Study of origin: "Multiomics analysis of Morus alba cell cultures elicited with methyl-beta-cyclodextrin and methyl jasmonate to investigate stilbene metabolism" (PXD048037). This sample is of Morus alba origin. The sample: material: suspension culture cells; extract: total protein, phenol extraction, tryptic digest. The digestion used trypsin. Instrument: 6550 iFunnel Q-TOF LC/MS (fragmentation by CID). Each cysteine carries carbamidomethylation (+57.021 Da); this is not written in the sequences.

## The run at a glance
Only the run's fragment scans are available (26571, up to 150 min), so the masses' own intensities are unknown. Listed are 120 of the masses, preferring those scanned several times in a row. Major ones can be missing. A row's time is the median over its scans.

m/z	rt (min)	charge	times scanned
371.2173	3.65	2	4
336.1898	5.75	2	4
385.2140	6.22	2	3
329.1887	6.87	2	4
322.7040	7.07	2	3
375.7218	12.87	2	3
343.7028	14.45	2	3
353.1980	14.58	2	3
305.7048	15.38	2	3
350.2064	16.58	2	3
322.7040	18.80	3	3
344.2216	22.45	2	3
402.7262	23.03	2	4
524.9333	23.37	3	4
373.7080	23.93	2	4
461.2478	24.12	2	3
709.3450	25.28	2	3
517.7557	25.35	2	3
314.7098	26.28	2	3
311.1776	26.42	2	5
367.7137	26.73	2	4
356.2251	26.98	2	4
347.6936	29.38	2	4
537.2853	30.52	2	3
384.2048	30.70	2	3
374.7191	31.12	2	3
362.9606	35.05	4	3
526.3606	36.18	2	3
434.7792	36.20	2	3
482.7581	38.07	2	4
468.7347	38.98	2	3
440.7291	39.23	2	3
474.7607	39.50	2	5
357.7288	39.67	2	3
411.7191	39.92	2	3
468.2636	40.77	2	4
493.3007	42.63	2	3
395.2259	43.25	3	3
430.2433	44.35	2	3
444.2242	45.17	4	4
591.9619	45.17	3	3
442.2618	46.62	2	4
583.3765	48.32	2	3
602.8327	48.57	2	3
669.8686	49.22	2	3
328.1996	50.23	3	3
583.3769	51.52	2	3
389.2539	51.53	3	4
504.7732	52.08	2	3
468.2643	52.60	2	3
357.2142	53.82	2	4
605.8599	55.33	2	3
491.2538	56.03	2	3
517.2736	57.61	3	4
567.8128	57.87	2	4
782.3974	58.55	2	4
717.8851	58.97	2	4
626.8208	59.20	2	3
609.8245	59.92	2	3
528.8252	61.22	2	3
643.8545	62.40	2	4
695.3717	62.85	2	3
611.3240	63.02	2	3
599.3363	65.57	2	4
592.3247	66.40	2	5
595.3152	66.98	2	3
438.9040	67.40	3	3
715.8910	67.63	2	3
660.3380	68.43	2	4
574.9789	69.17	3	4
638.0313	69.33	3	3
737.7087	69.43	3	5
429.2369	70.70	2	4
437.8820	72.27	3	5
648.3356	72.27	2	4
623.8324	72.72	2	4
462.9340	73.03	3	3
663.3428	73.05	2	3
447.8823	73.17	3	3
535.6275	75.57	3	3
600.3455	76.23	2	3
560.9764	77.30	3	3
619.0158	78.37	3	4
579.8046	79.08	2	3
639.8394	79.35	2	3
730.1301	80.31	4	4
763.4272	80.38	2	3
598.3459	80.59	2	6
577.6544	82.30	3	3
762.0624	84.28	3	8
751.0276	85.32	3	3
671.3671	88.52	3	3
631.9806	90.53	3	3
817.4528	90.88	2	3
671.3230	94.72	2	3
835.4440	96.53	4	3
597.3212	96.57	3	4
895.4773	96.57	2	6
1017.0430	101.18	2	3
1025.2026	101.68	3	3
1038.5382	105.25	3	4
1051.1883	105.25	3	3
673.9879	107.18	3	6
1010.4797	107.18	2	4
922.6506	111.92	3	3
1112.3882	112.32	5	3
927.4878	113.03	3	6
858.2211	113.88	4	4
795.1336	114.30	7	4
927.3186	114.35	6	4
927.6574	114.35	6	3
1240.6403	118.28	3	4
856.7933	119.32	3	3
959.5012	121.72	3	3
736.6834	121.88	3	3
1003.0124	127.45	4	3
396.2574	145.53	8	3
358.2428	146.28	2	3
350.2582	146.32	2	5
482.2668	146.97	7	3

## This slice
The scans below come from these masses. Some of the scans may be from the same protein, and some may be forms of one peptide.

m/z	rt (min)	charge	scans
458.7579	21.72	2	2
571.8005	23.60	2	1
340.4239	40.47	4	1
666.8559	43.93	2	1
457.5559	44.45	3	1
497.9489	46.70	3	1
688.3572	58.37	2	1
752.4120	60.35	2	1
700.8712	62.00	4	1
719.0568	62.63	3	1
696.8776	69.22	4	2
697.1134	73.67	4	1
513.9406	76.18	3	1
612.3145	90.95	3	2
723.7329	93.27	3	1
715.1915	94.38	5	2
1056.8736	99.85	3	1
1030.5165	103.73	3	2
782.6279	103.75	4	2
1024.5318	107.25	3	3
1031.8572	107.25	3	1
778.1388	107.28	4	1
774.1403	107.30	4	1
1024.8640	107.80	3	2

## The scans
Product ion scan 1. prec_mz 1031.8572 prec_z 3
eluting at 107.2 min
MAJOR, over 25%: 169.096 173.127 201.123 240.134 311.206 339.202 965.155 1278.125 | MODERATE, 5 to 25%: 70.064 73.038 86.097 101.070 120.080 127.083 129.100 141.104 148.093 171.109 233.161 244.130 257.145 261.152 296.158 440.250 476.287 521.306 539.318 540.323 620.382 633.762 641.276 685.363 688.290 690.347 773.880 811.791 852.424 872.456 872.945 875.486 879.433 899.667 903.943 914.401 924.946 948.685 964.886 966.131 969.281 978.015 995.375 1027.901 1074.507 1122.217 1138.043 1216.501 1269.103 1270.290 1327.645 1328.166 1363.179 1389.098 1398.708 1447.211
Best match: TVPAAVPAIVFLSGGQSEEEATLNLNAMNK with a sodium ion in place of a proton (+21.982 Da) (unlocalised) 40%
Protein: Fructose-bisphosphate aldolase (L484_013807, W9R450, Morus notabilis), if the peptide is right
Peak labels: 70.064 = P immonium, 86.097 = L/I immonium, 101.070 = Q immonium, 120.080 = F immonium, 173.127 = a2, 201.123 = b2, 240.134 = int(PAA), 244.130 = y2-17, 261.152 = y2, 339.202 = int(VPAA), 440.250 = b5, 521.306 = b6-18, 539.318 = b6, 690.347 = y6, 914.401 = y17^2, 965.155 = y28^3, 1269.103 = y24-18^2, 1278.125 = y24^2, 1327.645 = y25^2, 1363.179 = y26^2, 1398.708 = y27^2, 1447.211 = y28^2

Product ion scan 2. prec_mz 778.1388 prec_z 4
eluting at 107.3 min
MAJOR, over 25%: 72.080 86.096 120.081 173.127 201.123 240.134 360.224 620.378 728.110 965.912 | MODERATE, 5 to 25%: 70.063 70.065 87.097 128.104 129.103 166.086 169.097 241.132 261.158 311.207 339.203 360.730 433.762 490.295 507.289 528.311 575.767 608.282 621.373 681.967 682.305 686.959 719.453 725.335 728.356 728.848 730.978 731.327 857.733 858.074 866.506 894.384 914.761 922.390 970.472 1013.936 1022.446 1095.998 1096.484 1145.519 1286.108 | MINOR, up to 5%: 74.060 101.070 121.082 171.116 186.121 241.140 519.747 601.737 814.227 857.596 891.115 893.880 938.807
Best match: TVPAAVPAIVFLSGGQSEEEATLNLNAMNK + a potassium ion in place of a proton (+37.956 Da) (site open) 40%
Protein: Fructose-bisphosphate aldolase (L484_013807, W9R450, Morus notabilis), if the peptide is right
Peak labels: 70.065 = P immonium, 72.080 = V immonium, 74.060 = y1^2, 86.096 = L/I immonium, 101.070 = Q immonium, 120.081 = F immonium, 129.103 = y1-18, 169.097 = int(PA), 173.127 = a2, 201.123 = b2, 240.134 = int(PAA), 261.158 = y2, 339.203 = int(VPAA), 507.289 = int(PAAVPA), 728.110 = y28^4, 728.356 = y28^4 iso1, 893.880 = y16^2, 894.384 = y16^2 iso1, 922.390 = y17^2, 965.912 = y18^2, 1013.936 = y19-17^2, 1022.446 = y19^2, 1095.998 = y20^2, 1145.519 = y21^2, 1286.108 = y24^2

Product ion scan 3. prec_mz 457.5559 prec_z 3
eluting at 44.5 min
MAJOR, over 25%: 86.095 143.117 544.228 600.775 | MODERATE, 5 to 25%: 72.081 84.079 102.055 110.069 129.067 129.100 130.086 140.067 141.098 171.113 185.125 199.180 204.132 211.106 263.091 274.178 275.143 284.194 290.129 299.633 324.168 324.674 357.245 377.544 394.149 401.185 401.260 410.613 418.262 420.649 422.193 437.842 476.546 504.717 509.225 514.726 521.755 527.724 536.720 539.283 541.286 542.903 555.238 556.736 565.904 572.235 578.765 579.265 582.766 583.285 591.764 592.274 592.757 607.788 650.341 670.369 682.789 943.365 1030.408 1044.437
Best match: GILAADESTGTIGK plus a potassium ion in place of a proton (+37.956 Da), site not determined 25%
Protein: Fructose-bisphosphate aldolase (L484_013807, W9R450, Morus notabilis), if the peptide is right
Peak labels: 86.095 = L/I immonium, 102.055 = E immonium, 129.100 = y1-18, 130.086 = y1-17, 143.117 = a2, 171.113 = b2, 185.125 = int(LA), 204.132 = y2, 284.194 = b3, 418.262 = y4, 544.228 = y11^2, 591.764 = y12-18^2, 600.775 = y12^2

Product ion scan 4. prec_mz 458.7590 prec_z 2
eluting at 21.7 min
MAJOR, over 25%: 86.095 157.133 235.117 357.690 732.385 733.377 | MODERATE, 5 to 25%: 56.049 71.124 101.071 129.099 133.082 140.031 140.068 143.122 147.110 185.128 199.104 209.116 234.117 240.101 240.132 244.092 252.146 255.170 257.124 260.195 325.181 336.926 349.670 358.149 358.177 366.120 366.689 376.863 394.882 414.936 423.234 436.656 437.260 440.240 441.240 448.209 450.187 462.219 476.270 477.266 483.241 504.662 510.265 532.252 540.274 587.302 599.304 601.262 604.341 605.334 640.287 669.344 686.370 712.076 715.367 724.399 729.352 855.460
Best match: ALQQST(+27.99)LK 45%; alternatively ALQQS(+27.99)TLK 40%
Protein: Fructose-bisphosphate aldolase (L484_013807, W9R450, Morus notabilis)
Peak labels, taking the likeliest candidate: 86.095 = L/I immonium, 101.071 = Q immonium, 147.110 = y1, 157.133 = a2, 185.128 = b2, 257.124 = int(QQ), 260.195 = y2, 357.690 = y6-18^2, 358.177 = y6-17^2, 366.689 = y6^2, 423.234 = y7^2, 441.240 = b4, 476.270 = y4, 510.265 = b5-18, 587.302 = y5-17, 640.287 = b6-17, 715.367 = y6-17, 732.385 = y6

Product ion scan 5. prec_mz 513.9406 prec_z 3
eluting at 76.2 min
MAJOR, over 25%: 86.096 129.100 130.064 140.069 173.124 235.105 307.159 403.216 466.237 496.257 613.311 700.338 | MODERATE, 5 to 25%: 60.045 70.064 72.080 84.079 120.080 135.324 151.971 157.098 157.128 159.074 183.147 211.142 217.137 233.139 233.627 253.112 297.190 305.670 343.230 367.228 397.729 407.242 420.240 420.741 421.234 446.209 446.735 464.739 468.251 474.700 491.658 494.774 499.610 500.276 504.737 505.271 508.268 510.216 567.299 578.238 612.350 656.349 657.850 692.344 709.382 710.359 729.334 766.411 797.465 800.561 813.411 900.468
Best match: GK(+43.01)KPWSLSFSFGR 75%; alternatively (+43.01)-GKKPWSLSFSFGR 10%
Protein: Fructose-bisphosphate aldolase (L484_013807, W9R450, Morus notabilis)
Peak labels, taking the likeliest candidate: 60.045 = S immonium, 70.064 = P immonium, 86.096 = L/I immonium, 120.080 = F immonium, 233.627 = y4^2, 307.159 = y5^2, 420.741 = b7^2, 466.237 = y4, 508.268 = prec-17^3, 613.311 = y5, 656.349 = y11^2, 700.338 = y6, 709.382 = b6-18, 710.359 = b6-17, 813.411 = y7, 900.468 = y8

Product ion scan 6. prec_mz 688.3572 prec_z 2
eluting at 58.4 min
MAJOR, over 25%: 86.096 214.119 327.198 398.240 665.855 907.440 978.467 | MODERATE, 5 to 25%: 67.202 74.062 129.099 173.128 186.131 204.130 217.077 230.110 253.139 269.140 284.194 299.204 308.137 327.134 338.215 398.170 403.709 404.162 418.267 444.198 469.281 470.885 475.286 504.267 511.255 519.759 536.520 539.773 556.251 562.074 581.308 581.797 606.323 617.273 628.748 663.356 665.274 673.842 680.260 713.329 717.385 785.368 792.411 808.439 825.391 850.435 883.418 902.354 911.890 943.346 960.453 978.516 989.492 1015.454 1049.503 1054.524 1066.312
Best match: (+43.01)-GILAADESTGTIGK 90%
Protein: Fructose-bisphosphate aldolase (L484_013807, W9R450, Morus notabilis)
Peak labels: 86.096 = L/I immonium, 214.119 = b2, 299.204 = a3, 327.198 = b3, 398.240 = b4, 418.267 = y4, 469.281 = b5, 475.286 = y5, 581.797 = y12^2, 663.356 = y7, 792.411 = y8, 883.418 = b9-18, 907.440 = y9, 960.453 = y10-18, 978.467 = y10, 1049.503 = y11

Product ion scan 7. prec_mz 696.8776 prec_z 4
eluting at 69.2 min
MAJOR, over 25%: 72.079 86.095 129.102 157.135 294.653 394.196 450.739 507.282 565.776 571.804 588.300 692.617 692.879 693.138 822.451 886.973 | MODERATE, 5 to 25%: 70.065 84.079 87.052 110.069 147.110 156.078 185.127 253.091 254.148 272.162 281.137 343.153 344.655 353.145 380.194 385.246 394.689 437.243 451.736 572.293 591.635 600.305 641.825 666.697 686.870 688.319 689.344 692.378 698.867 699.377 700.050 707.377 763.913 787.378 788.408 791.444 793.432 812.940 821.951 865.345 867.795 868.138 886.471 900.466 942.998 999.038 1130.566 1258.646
Best match: ALNDHHVLLEGTLLKPNMVTPGSEAK 99%
Protein: Fructose-bisphosphate aldolase (L484_013807, W9R450, Morus notabilis)
Peak labels: 70.065 = P immonium, 72.079 = V immonium, 86.095 = L/I immonium, 110.069 = H immonium, 129.102 = y1-18, 157.135 = a2, 185.127 = b2, 253.091 = int(DH), 254.148 = int(GTL-18), 272.162 = int(GTL), 294.653 = y6^2, 344.655 = b6^2, 385.246 = int(GTLL), 394.196 = b7^2, 450.739 = b8^2, 507.282 = b9^2, 565.776 = y11^2, 571.804 = b10^2, 588.300 = y6, 600.305 = b11^2, 641.825 = b12-18^2, 666.697 = y19^3, 688.319 = b6, 689.344 = y7, 692.378 = prec-18^4, 692.617 = prec-17^4, 698.867 = b13-17^2, 699.377 = b19^3, 707.377 = b13^2, 763.913 = b14^2, 787.378 = b7, 788.408 = y8, 793.432 = y15^2, 812.940 = y16-18^2, 821.951 = y16^2, 886.471 = y17^2, 886.973 = y17^2 iso1, 900.466 = b8, 942.998 = y18^2, 999.038 = b18^2, 1130.566 = y11, 1258.646 = y12

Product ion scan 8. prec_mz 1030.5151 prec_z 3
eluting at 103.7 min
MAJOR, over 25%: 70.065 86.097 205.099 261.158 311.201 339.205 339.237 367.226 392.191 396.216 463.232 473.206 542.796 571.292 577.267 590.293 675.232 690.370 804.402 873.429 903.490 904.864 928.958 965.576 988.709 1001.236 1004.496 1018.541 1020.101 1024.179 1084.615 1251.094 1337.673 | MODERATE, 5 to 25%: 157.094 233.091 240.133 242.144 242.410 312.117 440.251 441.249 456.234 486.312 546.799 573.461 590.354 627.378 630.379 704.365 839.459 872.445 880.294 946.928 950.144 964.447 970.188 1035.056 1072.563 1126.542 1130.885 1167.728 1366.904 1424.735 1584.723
Best match: TMPAAVPAVVFLSGGQSEEEATLNLNAMNK 90%
Protein: a variant or close relative of Fructose-bisphosphate aldolase (L484_013807, W9R450, Morus notabilis)
Peak labels: 70.065 = P immonium, 86.097 = L/I immonium, 205.099 = a2, 240.133 = int(PAA), 261.158 = y2, 339.205 = int(PAAV), 392.191 = y3, 463.232 = y4, 571.292 = b6, 577.267 = y5, 690.370 = y6, 804.402 = y7, 946.928 = y18^2, 1018.541 = y9, 1072.563 = y10-17, 1126.542 = y21^2

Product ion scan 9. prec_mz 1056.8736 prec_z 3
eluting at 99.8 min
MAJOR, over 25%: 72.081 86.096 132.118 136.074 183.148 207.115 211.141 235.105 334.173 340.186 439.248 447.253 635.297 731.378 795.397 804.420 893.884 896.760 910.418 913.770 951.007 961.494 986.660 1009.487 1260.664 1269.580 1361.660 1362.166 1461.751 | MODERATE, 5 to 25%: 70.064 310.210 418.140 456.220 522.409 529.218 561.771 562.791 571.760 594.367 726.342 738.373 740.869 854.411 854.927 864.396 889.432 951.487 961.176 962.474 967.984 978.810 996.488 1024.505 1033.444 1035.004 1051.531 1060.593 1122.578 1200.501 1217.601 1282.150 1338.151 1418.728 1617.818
Best match: YAVICQENGLVPIVEPEILVDGPHDIEK + a sodium ion in place of a proton (+21.982 Da) (site open) 40%
Protein: Fructose-bisphosphate aldolase (L484_013807, W9R450, Morus notabilis), if the peptide is right
Peak labels: 70.064 = P immonium, 72.081 = V immonium, 86.096 = L/I immonium, 136.074 = Y immonium, 235.105 = b2, 310.210 = int(LVP), 334.173 = b3, 340.186 = int(PEI), 439.248 = int(PIVE), 447.253 = b4, 731.378 = y13^2, 738.373 = y6, 795.397 = y7, 910.418 = y8, 1009.487 = y9, 1122.578 = y10, 1269.580 = b11, 1361.660 = y24^2, 1362.166 = y24^2 iso1, 1461.751 = y13

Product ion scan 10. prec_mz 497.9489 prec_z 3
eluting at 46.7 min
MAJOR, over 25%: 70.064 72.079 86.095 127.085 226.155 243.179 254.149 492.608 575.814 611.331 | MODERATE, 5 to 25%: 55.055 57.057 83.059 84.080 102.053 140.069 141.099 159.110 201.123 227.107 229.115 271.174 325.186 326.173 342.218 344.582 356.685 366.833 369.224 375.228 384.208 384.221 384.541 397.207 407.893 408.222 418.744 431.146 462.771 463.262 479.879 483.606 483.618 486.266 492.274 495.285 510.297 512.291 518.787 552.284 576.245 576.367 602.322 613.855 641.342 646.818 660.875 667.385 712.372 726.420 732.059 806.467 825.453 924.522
Best match: K(+43.01)VAPEVIAEHTVR 85%
Protein: Fructose-bisphosphate aldolase (L484_013807, W9R450, Morus notabilis)
Peak labels: 70.064 = P immonium, 72.079 = V immonium, 86.095 = L/I immonium, 127.085 = b2-18^2, 201.123 = int(TV), 229.115 = int(EV), 243.179 = a2, 254.149 = b2-17, 271.174 = b2, 325.186 = b3-17, 326.173 = int(PEV), 342.218 = b3, 356.685 = y6^2, 375.228 = y3, 384.208 = y10^3, 384.541 = y10^3 iso1, 397.207 = int(VAPE), 407.893 = y11^3, 462.771 = y8^2, 492.274 = prec-17^3, 512.291 = y4, 575.814 = y10^2, 602.322 = y11-18^2, 611.331 = y11^2, 641.342 = y5, 660.875 = y12^2, 667.385 = b6, 712.372 = y6, 825.453 = y7, 924.522 = y8

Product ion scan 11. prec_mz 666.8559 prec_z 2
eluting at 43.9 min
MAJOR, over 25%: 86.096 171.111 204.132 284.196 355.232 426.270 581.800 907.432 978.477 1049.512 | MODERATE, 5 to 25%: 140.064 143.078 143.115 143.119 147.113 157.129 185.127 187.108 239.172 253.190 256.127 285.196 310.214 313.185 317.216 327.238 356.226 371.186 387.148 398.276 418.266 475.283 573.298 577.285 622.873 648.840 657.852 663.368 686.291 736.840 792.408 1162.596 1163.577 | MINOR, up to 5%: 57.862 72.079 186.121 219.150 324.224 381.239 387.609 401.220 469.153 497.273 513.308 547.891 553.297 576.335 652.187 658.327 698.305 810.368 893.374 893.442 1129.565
Compared with scan 6, this peptide measures about 43.00 Da lighter. Recurring here: scan 6's y4, y5, y7, y8, y9, y10, y11 and y12^2. Shifted by that mass: that scan's b2 to 171.111, b3 to 284.196, b4 to 355.232, b5 to 426.270.
Best match: GILAADESTGTIGK 99%
Protein: Fructose-bisphosphate aldolase (L484_013807, W9R450, Morus notabilis)
Peak labels: 86.096 = L/I immonium, 143.119 = a2, 147.113 = y1, 171.111 = b2, 185.127 = int(LA), 186.121 = y2-18, 187.108 = y2-17, 204.132 = y2, 284.196 = b3, 317.216 = y3, 327.238 = a4, 355.232 = b4, 387.148 = int(AADE), 398.276 = a5, 418.266 = y4, 426.270 = b5, 475.283 = y5, 573.298 = y12-17^2, 576.335 = y6, 581.800 = y12^2, 657.852 = prec-18^2, 663.368 = y7, 792.408 = y8, 907.432 = y9, 978.477 = y10, 1049.512 = y11, 1129.565 = b12, 1162.596 = y12

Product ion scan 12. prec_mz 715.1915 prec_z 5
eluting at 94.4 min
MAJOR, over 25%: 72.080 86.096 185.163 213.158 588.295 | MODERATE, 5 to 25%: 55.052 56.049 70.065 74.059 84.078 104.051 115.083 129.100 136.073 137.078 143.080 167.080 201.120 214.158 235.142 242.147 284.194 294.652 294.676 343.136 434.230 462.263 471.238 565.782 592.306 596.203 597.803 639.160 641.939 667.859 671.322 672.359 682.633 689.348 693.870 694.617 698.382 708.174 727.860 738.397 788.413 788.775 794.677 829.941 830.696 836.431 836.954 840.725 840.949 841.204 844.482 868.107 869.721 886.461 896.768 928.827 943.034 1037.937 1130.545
Best match: VLAAVYK(+43.01)ALNDHHVLLEGTLLKPNMVTPGSEAK 30%
Protein: Fructose-bisphosphate aldolase (L484_013807, W9R450, Morus notabilis), if the peptide is right
Peak labels: 70.065 = P immonium, 72.080 = V immonium, 74.059 = y1^2, 86.096 = L/I immonium, 104.051 = M immonium, 136.073 = Y immonium, 143.080 = int(AA), 185.163 = a2, 201.120 = y2-17, 213.158 = b2, 242.147 = int(AAV), 284.194 = b3, 294.652 = y6^2, 434.230 = y4, 471.238 = int(KPNM), 565.782 = y11^2, 588.295 = y6, 689.348 = y7, 738.397 = b13^2, 788.413 = y8, 844.482 = b15^2, 886.461 = y17^2, 928.827 = y26^3, 1130.545 = y11

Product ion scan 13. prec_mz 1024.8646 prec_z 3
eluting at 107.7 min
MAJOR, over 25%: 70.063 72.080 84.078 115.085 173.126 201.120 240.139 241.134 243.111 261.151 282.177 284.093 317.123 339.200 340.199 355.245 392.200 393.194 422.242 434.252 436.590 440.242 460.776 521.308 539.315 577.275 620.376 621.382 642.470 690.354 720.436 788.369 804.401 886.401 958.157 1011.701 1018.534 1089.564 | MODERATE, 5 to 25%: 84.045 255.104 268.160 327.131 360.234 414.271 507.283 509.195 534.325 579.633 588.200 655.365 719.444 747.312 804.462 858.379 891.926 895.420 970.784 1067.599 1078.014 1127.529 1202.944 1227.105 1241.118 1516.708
Best match: TVPAAVPAIVFLSGGQSEEEATLNLNAMNK with an M+1 precursor 85%
Protein: Fructose-bisphosphate aldolase (L484_013807, W9R450, Morus notabilis)
Peak labels: 70.063 = P immonium, 72.080 = V immonium, 84.045 = E-18 immonium, 173.126 = a2, 201.120 = b2, 261.151 = y2, 282.177 = int(PAI), 317.123 = int(NAM), 339.200 = int(VPAA), 392.200 = y3, 422.242 = b5-18, 440.242 = b5, 521.308 = b6-18, 539.315 = b6, 577.275 = y5, 690.354 = y6, 804.401 = y7, 1018.534 = y9, 1089.564 = y10

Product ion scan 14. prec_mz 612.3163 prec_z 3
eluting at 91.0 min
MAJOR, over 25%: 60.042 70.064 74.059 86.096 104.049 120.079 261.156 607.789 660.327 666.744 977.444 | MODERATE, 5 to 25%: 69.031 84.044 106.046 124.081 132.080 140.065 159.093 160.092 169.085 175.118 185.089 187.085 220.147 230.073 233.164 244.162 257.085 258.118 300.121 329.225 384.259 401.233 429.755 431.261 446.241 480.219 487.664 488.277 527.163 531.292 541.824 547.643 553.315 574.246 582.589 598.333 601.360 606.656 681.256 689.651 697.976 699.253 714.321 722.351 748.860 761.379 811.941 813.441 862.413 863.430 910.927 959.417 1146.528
Best match: LFIGGIAWDTTEENLR 99%
Protein: DAZ-associated protein 1 (L484_005944, W9QSX8, Morus notabilis)
Peak labels: 74.059 = T immonium, 84.044 = E-18 immonium, 86.096 = L/I immonium, 120.079 = F immonium, 159.093 = W immonium, 175.118 = y1, 233.164 = a2, 261.156 = b2, 431.261 = b4, 480.219 = y8-18^2, 488.277 = b5, 531.292 = y4, 601.360 = b6, 660.327 = y5, 722.351 = y13-18^2, 761.379 = y6, 862.413 = y7, 959.417 = y8-18, 977.444 = y8, 1146.528 = y9-17

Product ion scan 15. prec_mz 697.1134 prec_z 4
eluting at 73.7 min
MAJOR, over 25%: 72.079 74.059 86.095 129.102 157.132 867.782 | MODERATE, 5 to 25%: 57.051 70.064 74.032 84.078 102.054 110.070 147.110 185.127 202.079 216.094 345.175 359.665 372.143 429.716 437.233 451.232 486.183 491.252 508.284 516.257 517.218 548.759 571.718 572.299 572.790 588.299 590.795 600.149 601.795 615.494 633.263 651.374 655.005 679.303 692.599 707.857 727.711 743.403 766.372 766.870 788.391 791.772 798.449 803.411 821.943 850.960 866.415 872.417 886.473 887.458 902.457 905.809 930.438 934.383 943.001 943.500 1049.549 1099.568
Compared with scan 7, this peptide measures about 0.94 Da heavier. Shared peaks include that scan's b2, y6, y16^2, y17^2 and y18^2. Shifted by that mass, divided by the ion's charge: scan 7's b13^2 to 707.857.
Best match: ALN(+0.98)DHHVLLEGTLLKPNMVTPGSEAK 60%
Protein: Fructose-bisphosphate aldolase (L484_013807, W9R450, Morus notabilis), if the peptide is right
Peak labels: 70.064 = P immonium, 72.079 = V immonium, 74.059 = y1^2, 86.095 = L/I immonium, 102.054 = E immonium, 110.070 = H immonium, 129.102 = y1-18, 147.110 = y1, 157.132 = a2, 185.127 = b2, 345.175 = y7^2, 451.232 = b8^2, 491.252 = y5, 572.299 = b10^2, 588.299 = y6, 707.857 = b13^2, 821.943 = y16^2, 867.782 = y24^3, 886.473 = y17^2, 943.001 = y18^2, 1099.568 = b20^2

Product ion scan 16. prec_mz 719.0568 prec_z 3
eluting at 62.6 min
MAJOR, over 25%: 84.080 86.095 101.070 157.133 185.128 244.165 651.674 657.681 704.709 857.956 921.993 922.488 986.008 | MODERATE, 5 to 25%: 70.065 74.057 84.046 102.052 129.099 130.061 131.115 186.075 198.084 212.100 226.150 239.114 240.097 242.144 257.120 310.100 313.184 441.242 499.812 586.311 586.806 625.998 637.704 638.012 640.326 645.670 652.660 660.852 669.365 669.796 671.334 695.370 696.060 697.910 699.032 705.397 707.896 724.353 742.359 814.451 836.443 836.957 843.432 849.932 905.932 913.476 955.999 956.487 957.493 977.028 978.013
Best match: ALQQSTLKAWAGK(+43.01)EENIPK 30%
Protein: Fructose-bisphosphate aldolase (L484_013807, W9R450, Morus notabilis), if the peptide is right
Peak labels: 70.065 = P immonium, 84.080 = K-17 immonium, 86.095 = L/I immonium, 101.070 = Q immonium, 157.133 = a2, 185.128 = b2, 244.165 = y2, 313.184 = b3, 441.242 = b4, 657.681 = y17^3, 695.370 = y18^3, 814.451 = y14^2, 857.956 = y15^2, 913.476 = y16-17^2, 921.993 = y16^2, 922.488 = y16^2 iso1, 956.487 = b17^2, 957.493 = y8, 986.008 = y17^2

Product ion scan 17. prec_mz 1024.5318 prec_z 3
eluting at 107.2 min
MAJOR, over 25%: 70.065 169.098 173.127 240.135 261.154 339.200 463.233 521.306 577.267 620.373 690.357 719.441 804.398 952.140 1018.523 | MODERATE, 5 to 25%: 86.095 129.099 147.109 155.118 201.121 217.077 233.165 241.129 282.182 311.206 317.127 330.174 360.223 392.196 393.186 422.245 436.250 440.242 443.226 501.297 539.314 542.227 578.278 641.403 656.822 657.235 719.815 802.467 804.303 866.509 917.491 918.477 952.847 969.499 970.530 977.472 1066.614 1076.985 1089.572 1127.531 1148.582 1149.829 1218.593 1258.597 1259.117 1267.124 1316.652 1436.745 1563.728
Best match: TVPAAVPAIVFLSGGQSEEEATLNLNAMNK 99%
Protein: Fructose-bisphosphate aldolase (L484_013807, W9R450, Morus notabilis)
Peak labels: 70.065 = P immonium, 86.095 = L/I immonium, 169.098 = int(PA), 173.127 = a2, 201.121 = b2, 240.135 = int(PAA), 261.154 = y2, 317.127 = int(NAM), 339.200 = int(VPAA), 360.223 = int(IVF), 392.196 = y3, 422.245 = b5-18, 436.250 = int(PAAVP), 440.242 = b5, 463.233 = y4, 521.306 = b6-18, 539.314 = b6, 577.267 = y5, 690.357 = y6, 802.467 = b9-18, 804.398 = y7, 917.491 = y8, 1018.523 = y9, 1066.614 = b11, 1076.985 = y20^2, 1089.572 = y10, 1218.593 = y11, 1258.597 = y24-17^2, 1267.124 = y24^2, 1316.652 = y25^2, 1563.728 = y14

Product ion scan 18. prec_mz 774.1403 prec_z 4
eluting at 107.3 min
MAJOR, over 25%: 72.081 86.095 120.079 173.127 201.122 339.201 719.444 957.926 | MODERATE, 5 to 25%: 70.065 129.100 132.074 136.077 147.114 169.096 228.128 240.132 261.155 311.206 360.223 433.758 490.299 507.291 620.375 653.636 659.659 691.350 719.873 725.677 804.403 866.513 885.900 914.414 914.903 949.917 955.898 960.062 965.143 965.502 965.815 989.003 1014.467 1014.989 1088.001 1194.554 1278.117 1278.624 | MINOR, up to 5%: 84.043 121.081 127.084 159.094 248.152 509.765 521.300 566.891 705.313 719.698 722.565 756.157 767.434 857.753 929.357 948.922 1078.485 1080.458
Best match: TVPAAVPAIVFLSGGQSEEEATLNLNAMNK plus a sodium ion in place of a proton (+21.982 Da), site not determined 40%
Protein: Fructose-bisphosphate aldolase (L484_013807, W9R450, Morus notabilis), if the peptide is right
Peak labels: 70.065 = P immonium, 72.081 = V immonium, 84.043 = E-18 immonium, 86.095 = L/I immonium, 120.079 = F immonium, 129.100 = y1-18, 147.114 = y1, 169.096 = int(PA), 173.127 = a2, 201.122 = b2, 240.132 = int(PAA), 261.155 = y2, 339.201 = int(VPAA), 507.291 = int(PAAVPA), 509.765 = y9^2, 521.300 = b6-18, 804.403 = y7, 885.900 = y16^2, 914.414 = y17^2, 948.922 = y18-18^2, 957.926 = y18^2, 1014.467 = y19^2, 1088.001 = y20^2, 1278.117 = y24^2

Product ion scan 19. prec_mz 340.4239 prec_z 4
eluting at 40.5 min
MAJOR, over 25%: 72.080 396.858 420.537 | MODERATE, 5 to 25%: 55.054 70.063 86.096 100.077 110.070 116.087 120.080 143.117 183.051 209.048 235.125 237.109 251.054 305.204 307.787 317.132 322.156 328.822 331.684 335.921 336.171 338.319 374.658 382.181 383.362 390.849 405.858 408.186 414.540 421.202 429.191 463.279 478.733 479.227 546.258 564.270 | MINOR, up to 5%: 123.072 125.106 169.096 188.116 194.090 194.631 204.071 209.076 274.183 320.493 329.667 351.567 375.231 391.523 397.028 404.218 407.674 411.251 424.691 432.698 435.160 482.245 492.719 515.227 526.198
Best match: VAPEVIAEHTVR with a calcium ion in place of two protons (+37.947 Da) (unlocalised) 80%
Protein: Fructose-bisphosphate aldolase (L484_013807, W9R450, Morus notabilis), if the peptide is right
Peak labels: 70.063 = P immonium, 72.080 = V immonium, 86.096 = L/I immonium, 110.070 = H immonium, 143.117 = a2, 169.096 = int(AP), 188.116 = y3^2, 274.183 = y2, 335.921 = prec-18^4, 336.171 = prec-17^4, 375.231 = y3, 396.858 = y10^3, 404.218 = y7-18^2, 420.537 = y11^3, 435.160 = b4, 492.719 = b9^2, 546.258 = y9^2

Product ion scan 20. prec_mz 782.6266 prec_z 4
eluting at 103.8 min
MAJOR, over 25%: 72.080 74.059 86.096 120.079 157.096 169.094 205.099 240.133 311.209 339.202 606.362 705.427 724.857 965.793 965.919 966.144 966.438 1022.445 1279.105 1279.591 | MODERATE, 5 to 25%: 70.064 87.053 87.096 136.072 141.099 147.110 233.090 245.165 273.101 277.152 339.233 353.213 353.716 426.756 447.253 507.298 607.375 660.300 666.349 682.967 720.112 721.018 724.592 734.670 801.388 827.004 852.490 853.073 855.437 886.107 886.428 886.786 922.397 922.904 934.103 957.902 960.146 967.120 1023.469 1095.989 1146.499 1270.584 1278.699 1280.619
Best match: TMPAAVPAVVFLSGGQSEEEATLNLNAMNK and a potassium ion in place of a proton (+37.956 Da), position not fixed by the fragments 40%
Protein: a variant or close relative of Fructose-bisphosphate aldolase (L484_013807, W9R450, Morus notabilis), if the peptide is right
Peak labels: 70.064 = P immonium, 72.080 = V immonium, 74.059 = y1^2, 86.096 = L/I immonium, 120.079 = F immonium, 205.099 = a2, 240.133 = int(PAA), 339.202 = int(PAAV), 922.397 = y17^2, 922.904 = y17^2 iso1, 965.919 = y18^2, 1022.445 = y19^2, 1095.989 = y20^2, 1270.584 = y24-17^2, 1279.105 = y24^2

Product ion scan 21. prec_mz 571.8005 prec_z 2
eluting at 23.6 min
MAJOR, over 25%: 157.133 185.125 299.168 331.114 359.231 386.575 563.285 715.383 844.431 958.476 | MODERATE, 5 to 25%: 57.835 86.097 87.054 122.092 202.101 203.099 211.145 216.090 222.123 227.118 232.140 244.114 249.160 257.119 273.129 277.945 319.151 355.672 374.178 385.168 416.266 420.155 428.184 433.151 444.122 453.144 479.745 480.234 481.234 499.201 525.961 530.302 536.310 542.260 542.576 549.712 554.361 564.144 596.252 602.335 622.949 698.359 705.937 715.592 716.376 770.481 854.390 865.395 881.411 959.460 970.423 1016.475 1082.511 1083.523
Best match: AINENANGLAR 99%
Protein: Fructose-bisphosphate aldolase (L484_013807, W9R450, Morus notabilis)
Peak labels: 86.097 = L/I immonium, 157.133 = a2, 299.168 = b3, 416.266 = y4, 479.745 = y9^2, 530.302 = y5, 542.260 = b5, 563.285 = prec-17^2, 698.359 = y7-17, 715.383 = y7, 844.431 = y8, 958.476 = y9

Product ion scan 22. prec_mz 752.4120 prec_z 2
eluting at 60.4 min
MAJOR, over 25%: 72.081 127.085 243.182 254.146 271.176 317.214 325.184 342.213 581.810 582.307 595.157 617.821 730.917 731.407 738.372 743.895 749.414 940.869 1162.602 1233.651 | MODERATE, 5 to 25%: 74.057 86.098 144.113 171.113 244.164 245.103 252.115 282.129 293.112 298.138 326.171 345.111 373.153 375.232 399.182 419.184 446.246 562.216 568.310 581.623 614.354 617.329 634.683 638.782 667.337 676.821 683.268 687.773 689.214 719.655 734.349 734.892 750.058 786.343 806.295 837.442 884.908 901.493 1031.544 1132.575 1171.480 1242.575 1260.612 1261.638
Best match: K(+43.01)VAPEVVAEYTVR 90%
Protein: a variant or close relative of Fructose-bisphosphate aldolase (L484_013807, W9R450, Morus notabilis)
Peak labels: 72.081 = V immonium, 144.113 = a1, 171.113 = int(VA), 243.182 = a2, 254.146 = b2-17, 271.176 = b2, 293.112 = int(EY), 298.138 = int(APE), 325.184 = b3-17, 326.171 = int(PEV), 342.213 = b3, 375.232 = y3, 568.310 = b5, 581.810 = y10^2, 582.307 = y10^2 iso1, 617.329 = y11^2, 667.337 = y5, 738.372 = y6, 743.895 = prec-17^2, 749.414 = b7-17, 837.442 = y7, 1162.602 = y10, 1233.651 = y11

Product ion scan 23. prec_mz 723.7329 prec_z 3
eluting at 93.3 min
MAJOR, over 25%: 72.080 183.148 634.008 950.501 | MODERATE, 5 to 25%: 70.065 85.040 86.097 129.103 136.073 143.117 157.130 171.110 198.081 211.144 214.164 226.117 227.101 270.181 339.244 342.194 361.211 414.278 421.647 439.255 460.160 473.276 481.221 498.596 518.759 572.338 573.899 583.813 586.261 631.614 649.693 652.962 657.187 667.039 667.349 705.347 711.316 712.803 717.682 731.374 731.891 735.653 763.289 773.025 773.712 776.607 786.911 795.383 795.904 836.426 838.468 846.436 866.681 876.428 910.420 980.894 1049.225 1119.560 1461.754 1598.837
Best match: GLVPIVEPEILVDGPHDIEK 85%
Protein: Fructose-bisphosphate aldolase (L484_013807, W9R450, Morus notabilis)
Peak labels: 70.065 = P immonium, 72.080 = V immonium, 86.097 = L/I immonium, 129.103 = y1-18, 143.117 = a2, 171.110 = b2, 270.181 = b3, 439.255 = int(PIVE), 731.374 = y13^2, 786.911 = y14-18^2, 795.383 = y7, 795.904 = y14^2, 836.426 = y15-18^2, 910.420 = y8, 950.501 = y17^2, 1461.754 = y13

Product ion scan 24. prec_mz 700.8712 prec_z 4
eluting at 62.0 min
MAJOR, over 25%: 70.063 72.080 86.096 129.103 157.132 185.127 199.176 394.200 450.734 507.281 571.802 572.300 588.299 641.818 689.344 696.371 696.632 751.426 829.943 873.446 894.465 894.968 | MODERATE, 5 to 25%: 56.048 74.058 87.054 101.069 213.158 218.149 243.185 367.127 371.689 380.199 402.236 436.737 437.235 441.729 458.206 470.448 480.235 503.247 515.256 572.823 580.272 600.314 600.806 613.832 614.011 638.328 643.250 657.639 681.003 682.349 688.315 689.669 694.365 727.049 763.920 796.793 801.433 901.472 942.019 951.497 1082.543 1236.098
Against scan 7, the neutral mass is about 15.97 Da heavier. The peaks in common include scan 7's b7^2, b8^2, b9^2, b10^2, b11^2, b14^2, y6 and y7. Shifted by that mass, divided by the ion's charge: scan 7's y15^2 to 801.433, y16^2 to 829.943, y17^2 to 894.465.
Best match: ALNDHHVLLEGTLLKPNM(+15.99)VTPGSEAK 90%
Protein: Fructose-bisphosphate aldolase (L484_013807, W9R450, Morus notabilis)
Peak labels: 72.080 = V immonium, 86.096 = L/I immonium, 87.054 = N immonium, 129.103 = y1-18, 157.132 = a2, 185.127 = b2, 213.158 = int(VL), 218.149 = y2, 394.200 = b7^2, 441.729 = b8-18^2, 450.734 = b8^2, 458.206 = int(PNM(+15.99)V), 507.281 = b9^2, 571.802 = b10^2, 572.300 = b10^2 iso1, 588.299 = y6, 600.314 = b11^2, 688.315 = b6, 689.344 = y7, 694.365 = y13^2, 696.371 = prec-18^4, 763.920 = b14^2, 801.433 = y15^2, 829.943 = y16^2, 894.465 = y17^2, 1082.543 = y11-64

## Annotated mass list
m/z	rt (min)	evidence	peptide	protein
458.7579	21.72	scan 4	ALQQST(+27.99)LK (site uncertain)	Fructose-bisphosphate aldolase (W9R450)
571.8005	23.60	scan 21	AINENANGLAR	Fructose-bisphosphate aldolase (W9R450)
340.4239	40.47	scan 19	VAPEVIAEHTVR plus a calcium ion in place of two protons (+37.947 Da), site not determined (uncertain)	Fructose-bisphosphate aldolase (W9R450), if the peptide is right
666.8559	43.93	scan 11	GILAADESTGTIGK	Fructose-bisphosphate aldolase (W9R450)
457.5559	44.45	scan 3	GILAADESTGTIGK with a potassium ion in place of a proton (+37.956 Da) (unlocalised) (only a guess)	Fructose-bisphosphate aldolase (W9R450), if the peptide is right
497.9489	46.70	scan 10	K(+43.01)VAPEVIAEHTVR	Fructose-bisphosphate aldolase (W9R450)
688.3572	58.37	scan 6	(+43.01)-GILAADESTGTIGK	Fructose-bisphosphate aldolase (W9R450)
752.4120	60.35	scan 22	K(+43.01)VAPEVVAEYTVR	a variant or close relative of Fructose-bisphosphate aldolase (W9R450)
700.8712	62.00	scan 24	ALNDHHVLLEGTLLKPNM(+15.99)VTPGSEAK	Fructose-bisphosphate aldolase (W9R450)
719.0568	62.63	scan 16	ALQQSTLKAWAGK(+43.01)EENIPK (only a guess)	Fructose-bisphosphate aldolase (W9R450), if the peptide is right
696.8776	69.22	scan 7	ALNDHHVLLEGTLLKPNMVTPGSEAK	Fructose-bisphosphate aldolase (W9R450)
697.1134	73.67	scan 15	ALN(+0.98)DHHVLLEGTLLKPNMVTPGSEAK (uncertain)	Fructose-bisphosphate aldolase (W9R450), if the peptide is right
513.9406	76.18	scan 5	GK(+43.01)KPWSLSFSFGR (site uncertain)	Fructose-bisphosphate aldolase (W9R450)
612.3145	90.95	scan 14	LFIGGIAWDTTEENLR	DAZ-associated protein 1 (W9QSX8)
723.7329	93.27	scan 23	GLVPIVEPEILVDGPHDIEK	Fructose-bisphosphate aldolase (W9R450)
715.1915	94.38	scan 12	VLAAVYK(+43.01)ALNDHHVLLEGTLLKPNMVTPGSEAK (only a guess)	Fructose-bisphosphate aldolase (W9R450), if the peptide is right
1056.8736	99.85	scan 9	YAVICQENGLVPIVEPEILVDGPHDIEK with a sodium ion in place of a proton (+21.982 Da); the site is not settled (only a guess)	Fructose-bisphosphate aldolase (W9R450), if the peptide is right
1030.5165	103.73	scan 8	TMPAAVPAVVFLSGGQSEEEATLNLNAMNK	a variant or close relative of Fructose-bisphosphate aldolase (W9R450)
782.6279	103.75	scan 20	TMPAAVPAVVFLSGGQSEEEATLNLNAMNK plus a potassium ion in place of a proton (+37.956 Da), site not determined (only a guess)	a variant or close relative of Fructose-bisphosphate aldolase (W9R450), if the peptide is right
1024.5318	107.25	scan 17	TVPAAVPAIVFLSGGQSEEEATLNLNAMNK	Fructose-bisphosphate aldolase (W9R450)
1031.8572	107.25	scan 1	TVPAAVPAIVFLSGGQSEEEATLNLNAMNK and a sodium ion in place of a proton (+21.982 Da), position not fixed by the fragments (only a guess)	Fructose-bisphosphate aldolase (W9R450), if the peptide is right
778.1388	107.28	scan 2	TVPAAVPAIVFLSGGQSEEEATLNLNAMNK with a potassium ion in place of a proton (+37.956 Da) (unlocalised) (only a guess)	Fructose-bisphosphate aldolase (W9R450), if the peptide is right
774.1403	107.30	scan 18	TVPAAVPAIVFLSGGQSEEEATLNLNAMNK with a sodium ion in place of a proton (+21.982 Da) (unlocalised) (only a guess)	Fructose-bisphosphate aldolase (W9R450), if the peptide is right
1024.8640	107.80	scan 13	TVPAAVPAIVFLSGGQSEEEATLNLNAMNK with an M+1 precursor	Fructose-bisphosphate aldolase (W9R450)

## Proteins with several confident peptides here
- Scans 4, 5, 6, 7, 8, 10, 11, 13, 17, 21, 22, 23 and 24: 10 peptides of Fructose-bisphosphate aldolase (L484_013807, W9R450, Morus notabilis) or of its close relatives. Scans 1, 2, 3, 9, 12, 15, 16, 18, 19 and 20 may belong here too.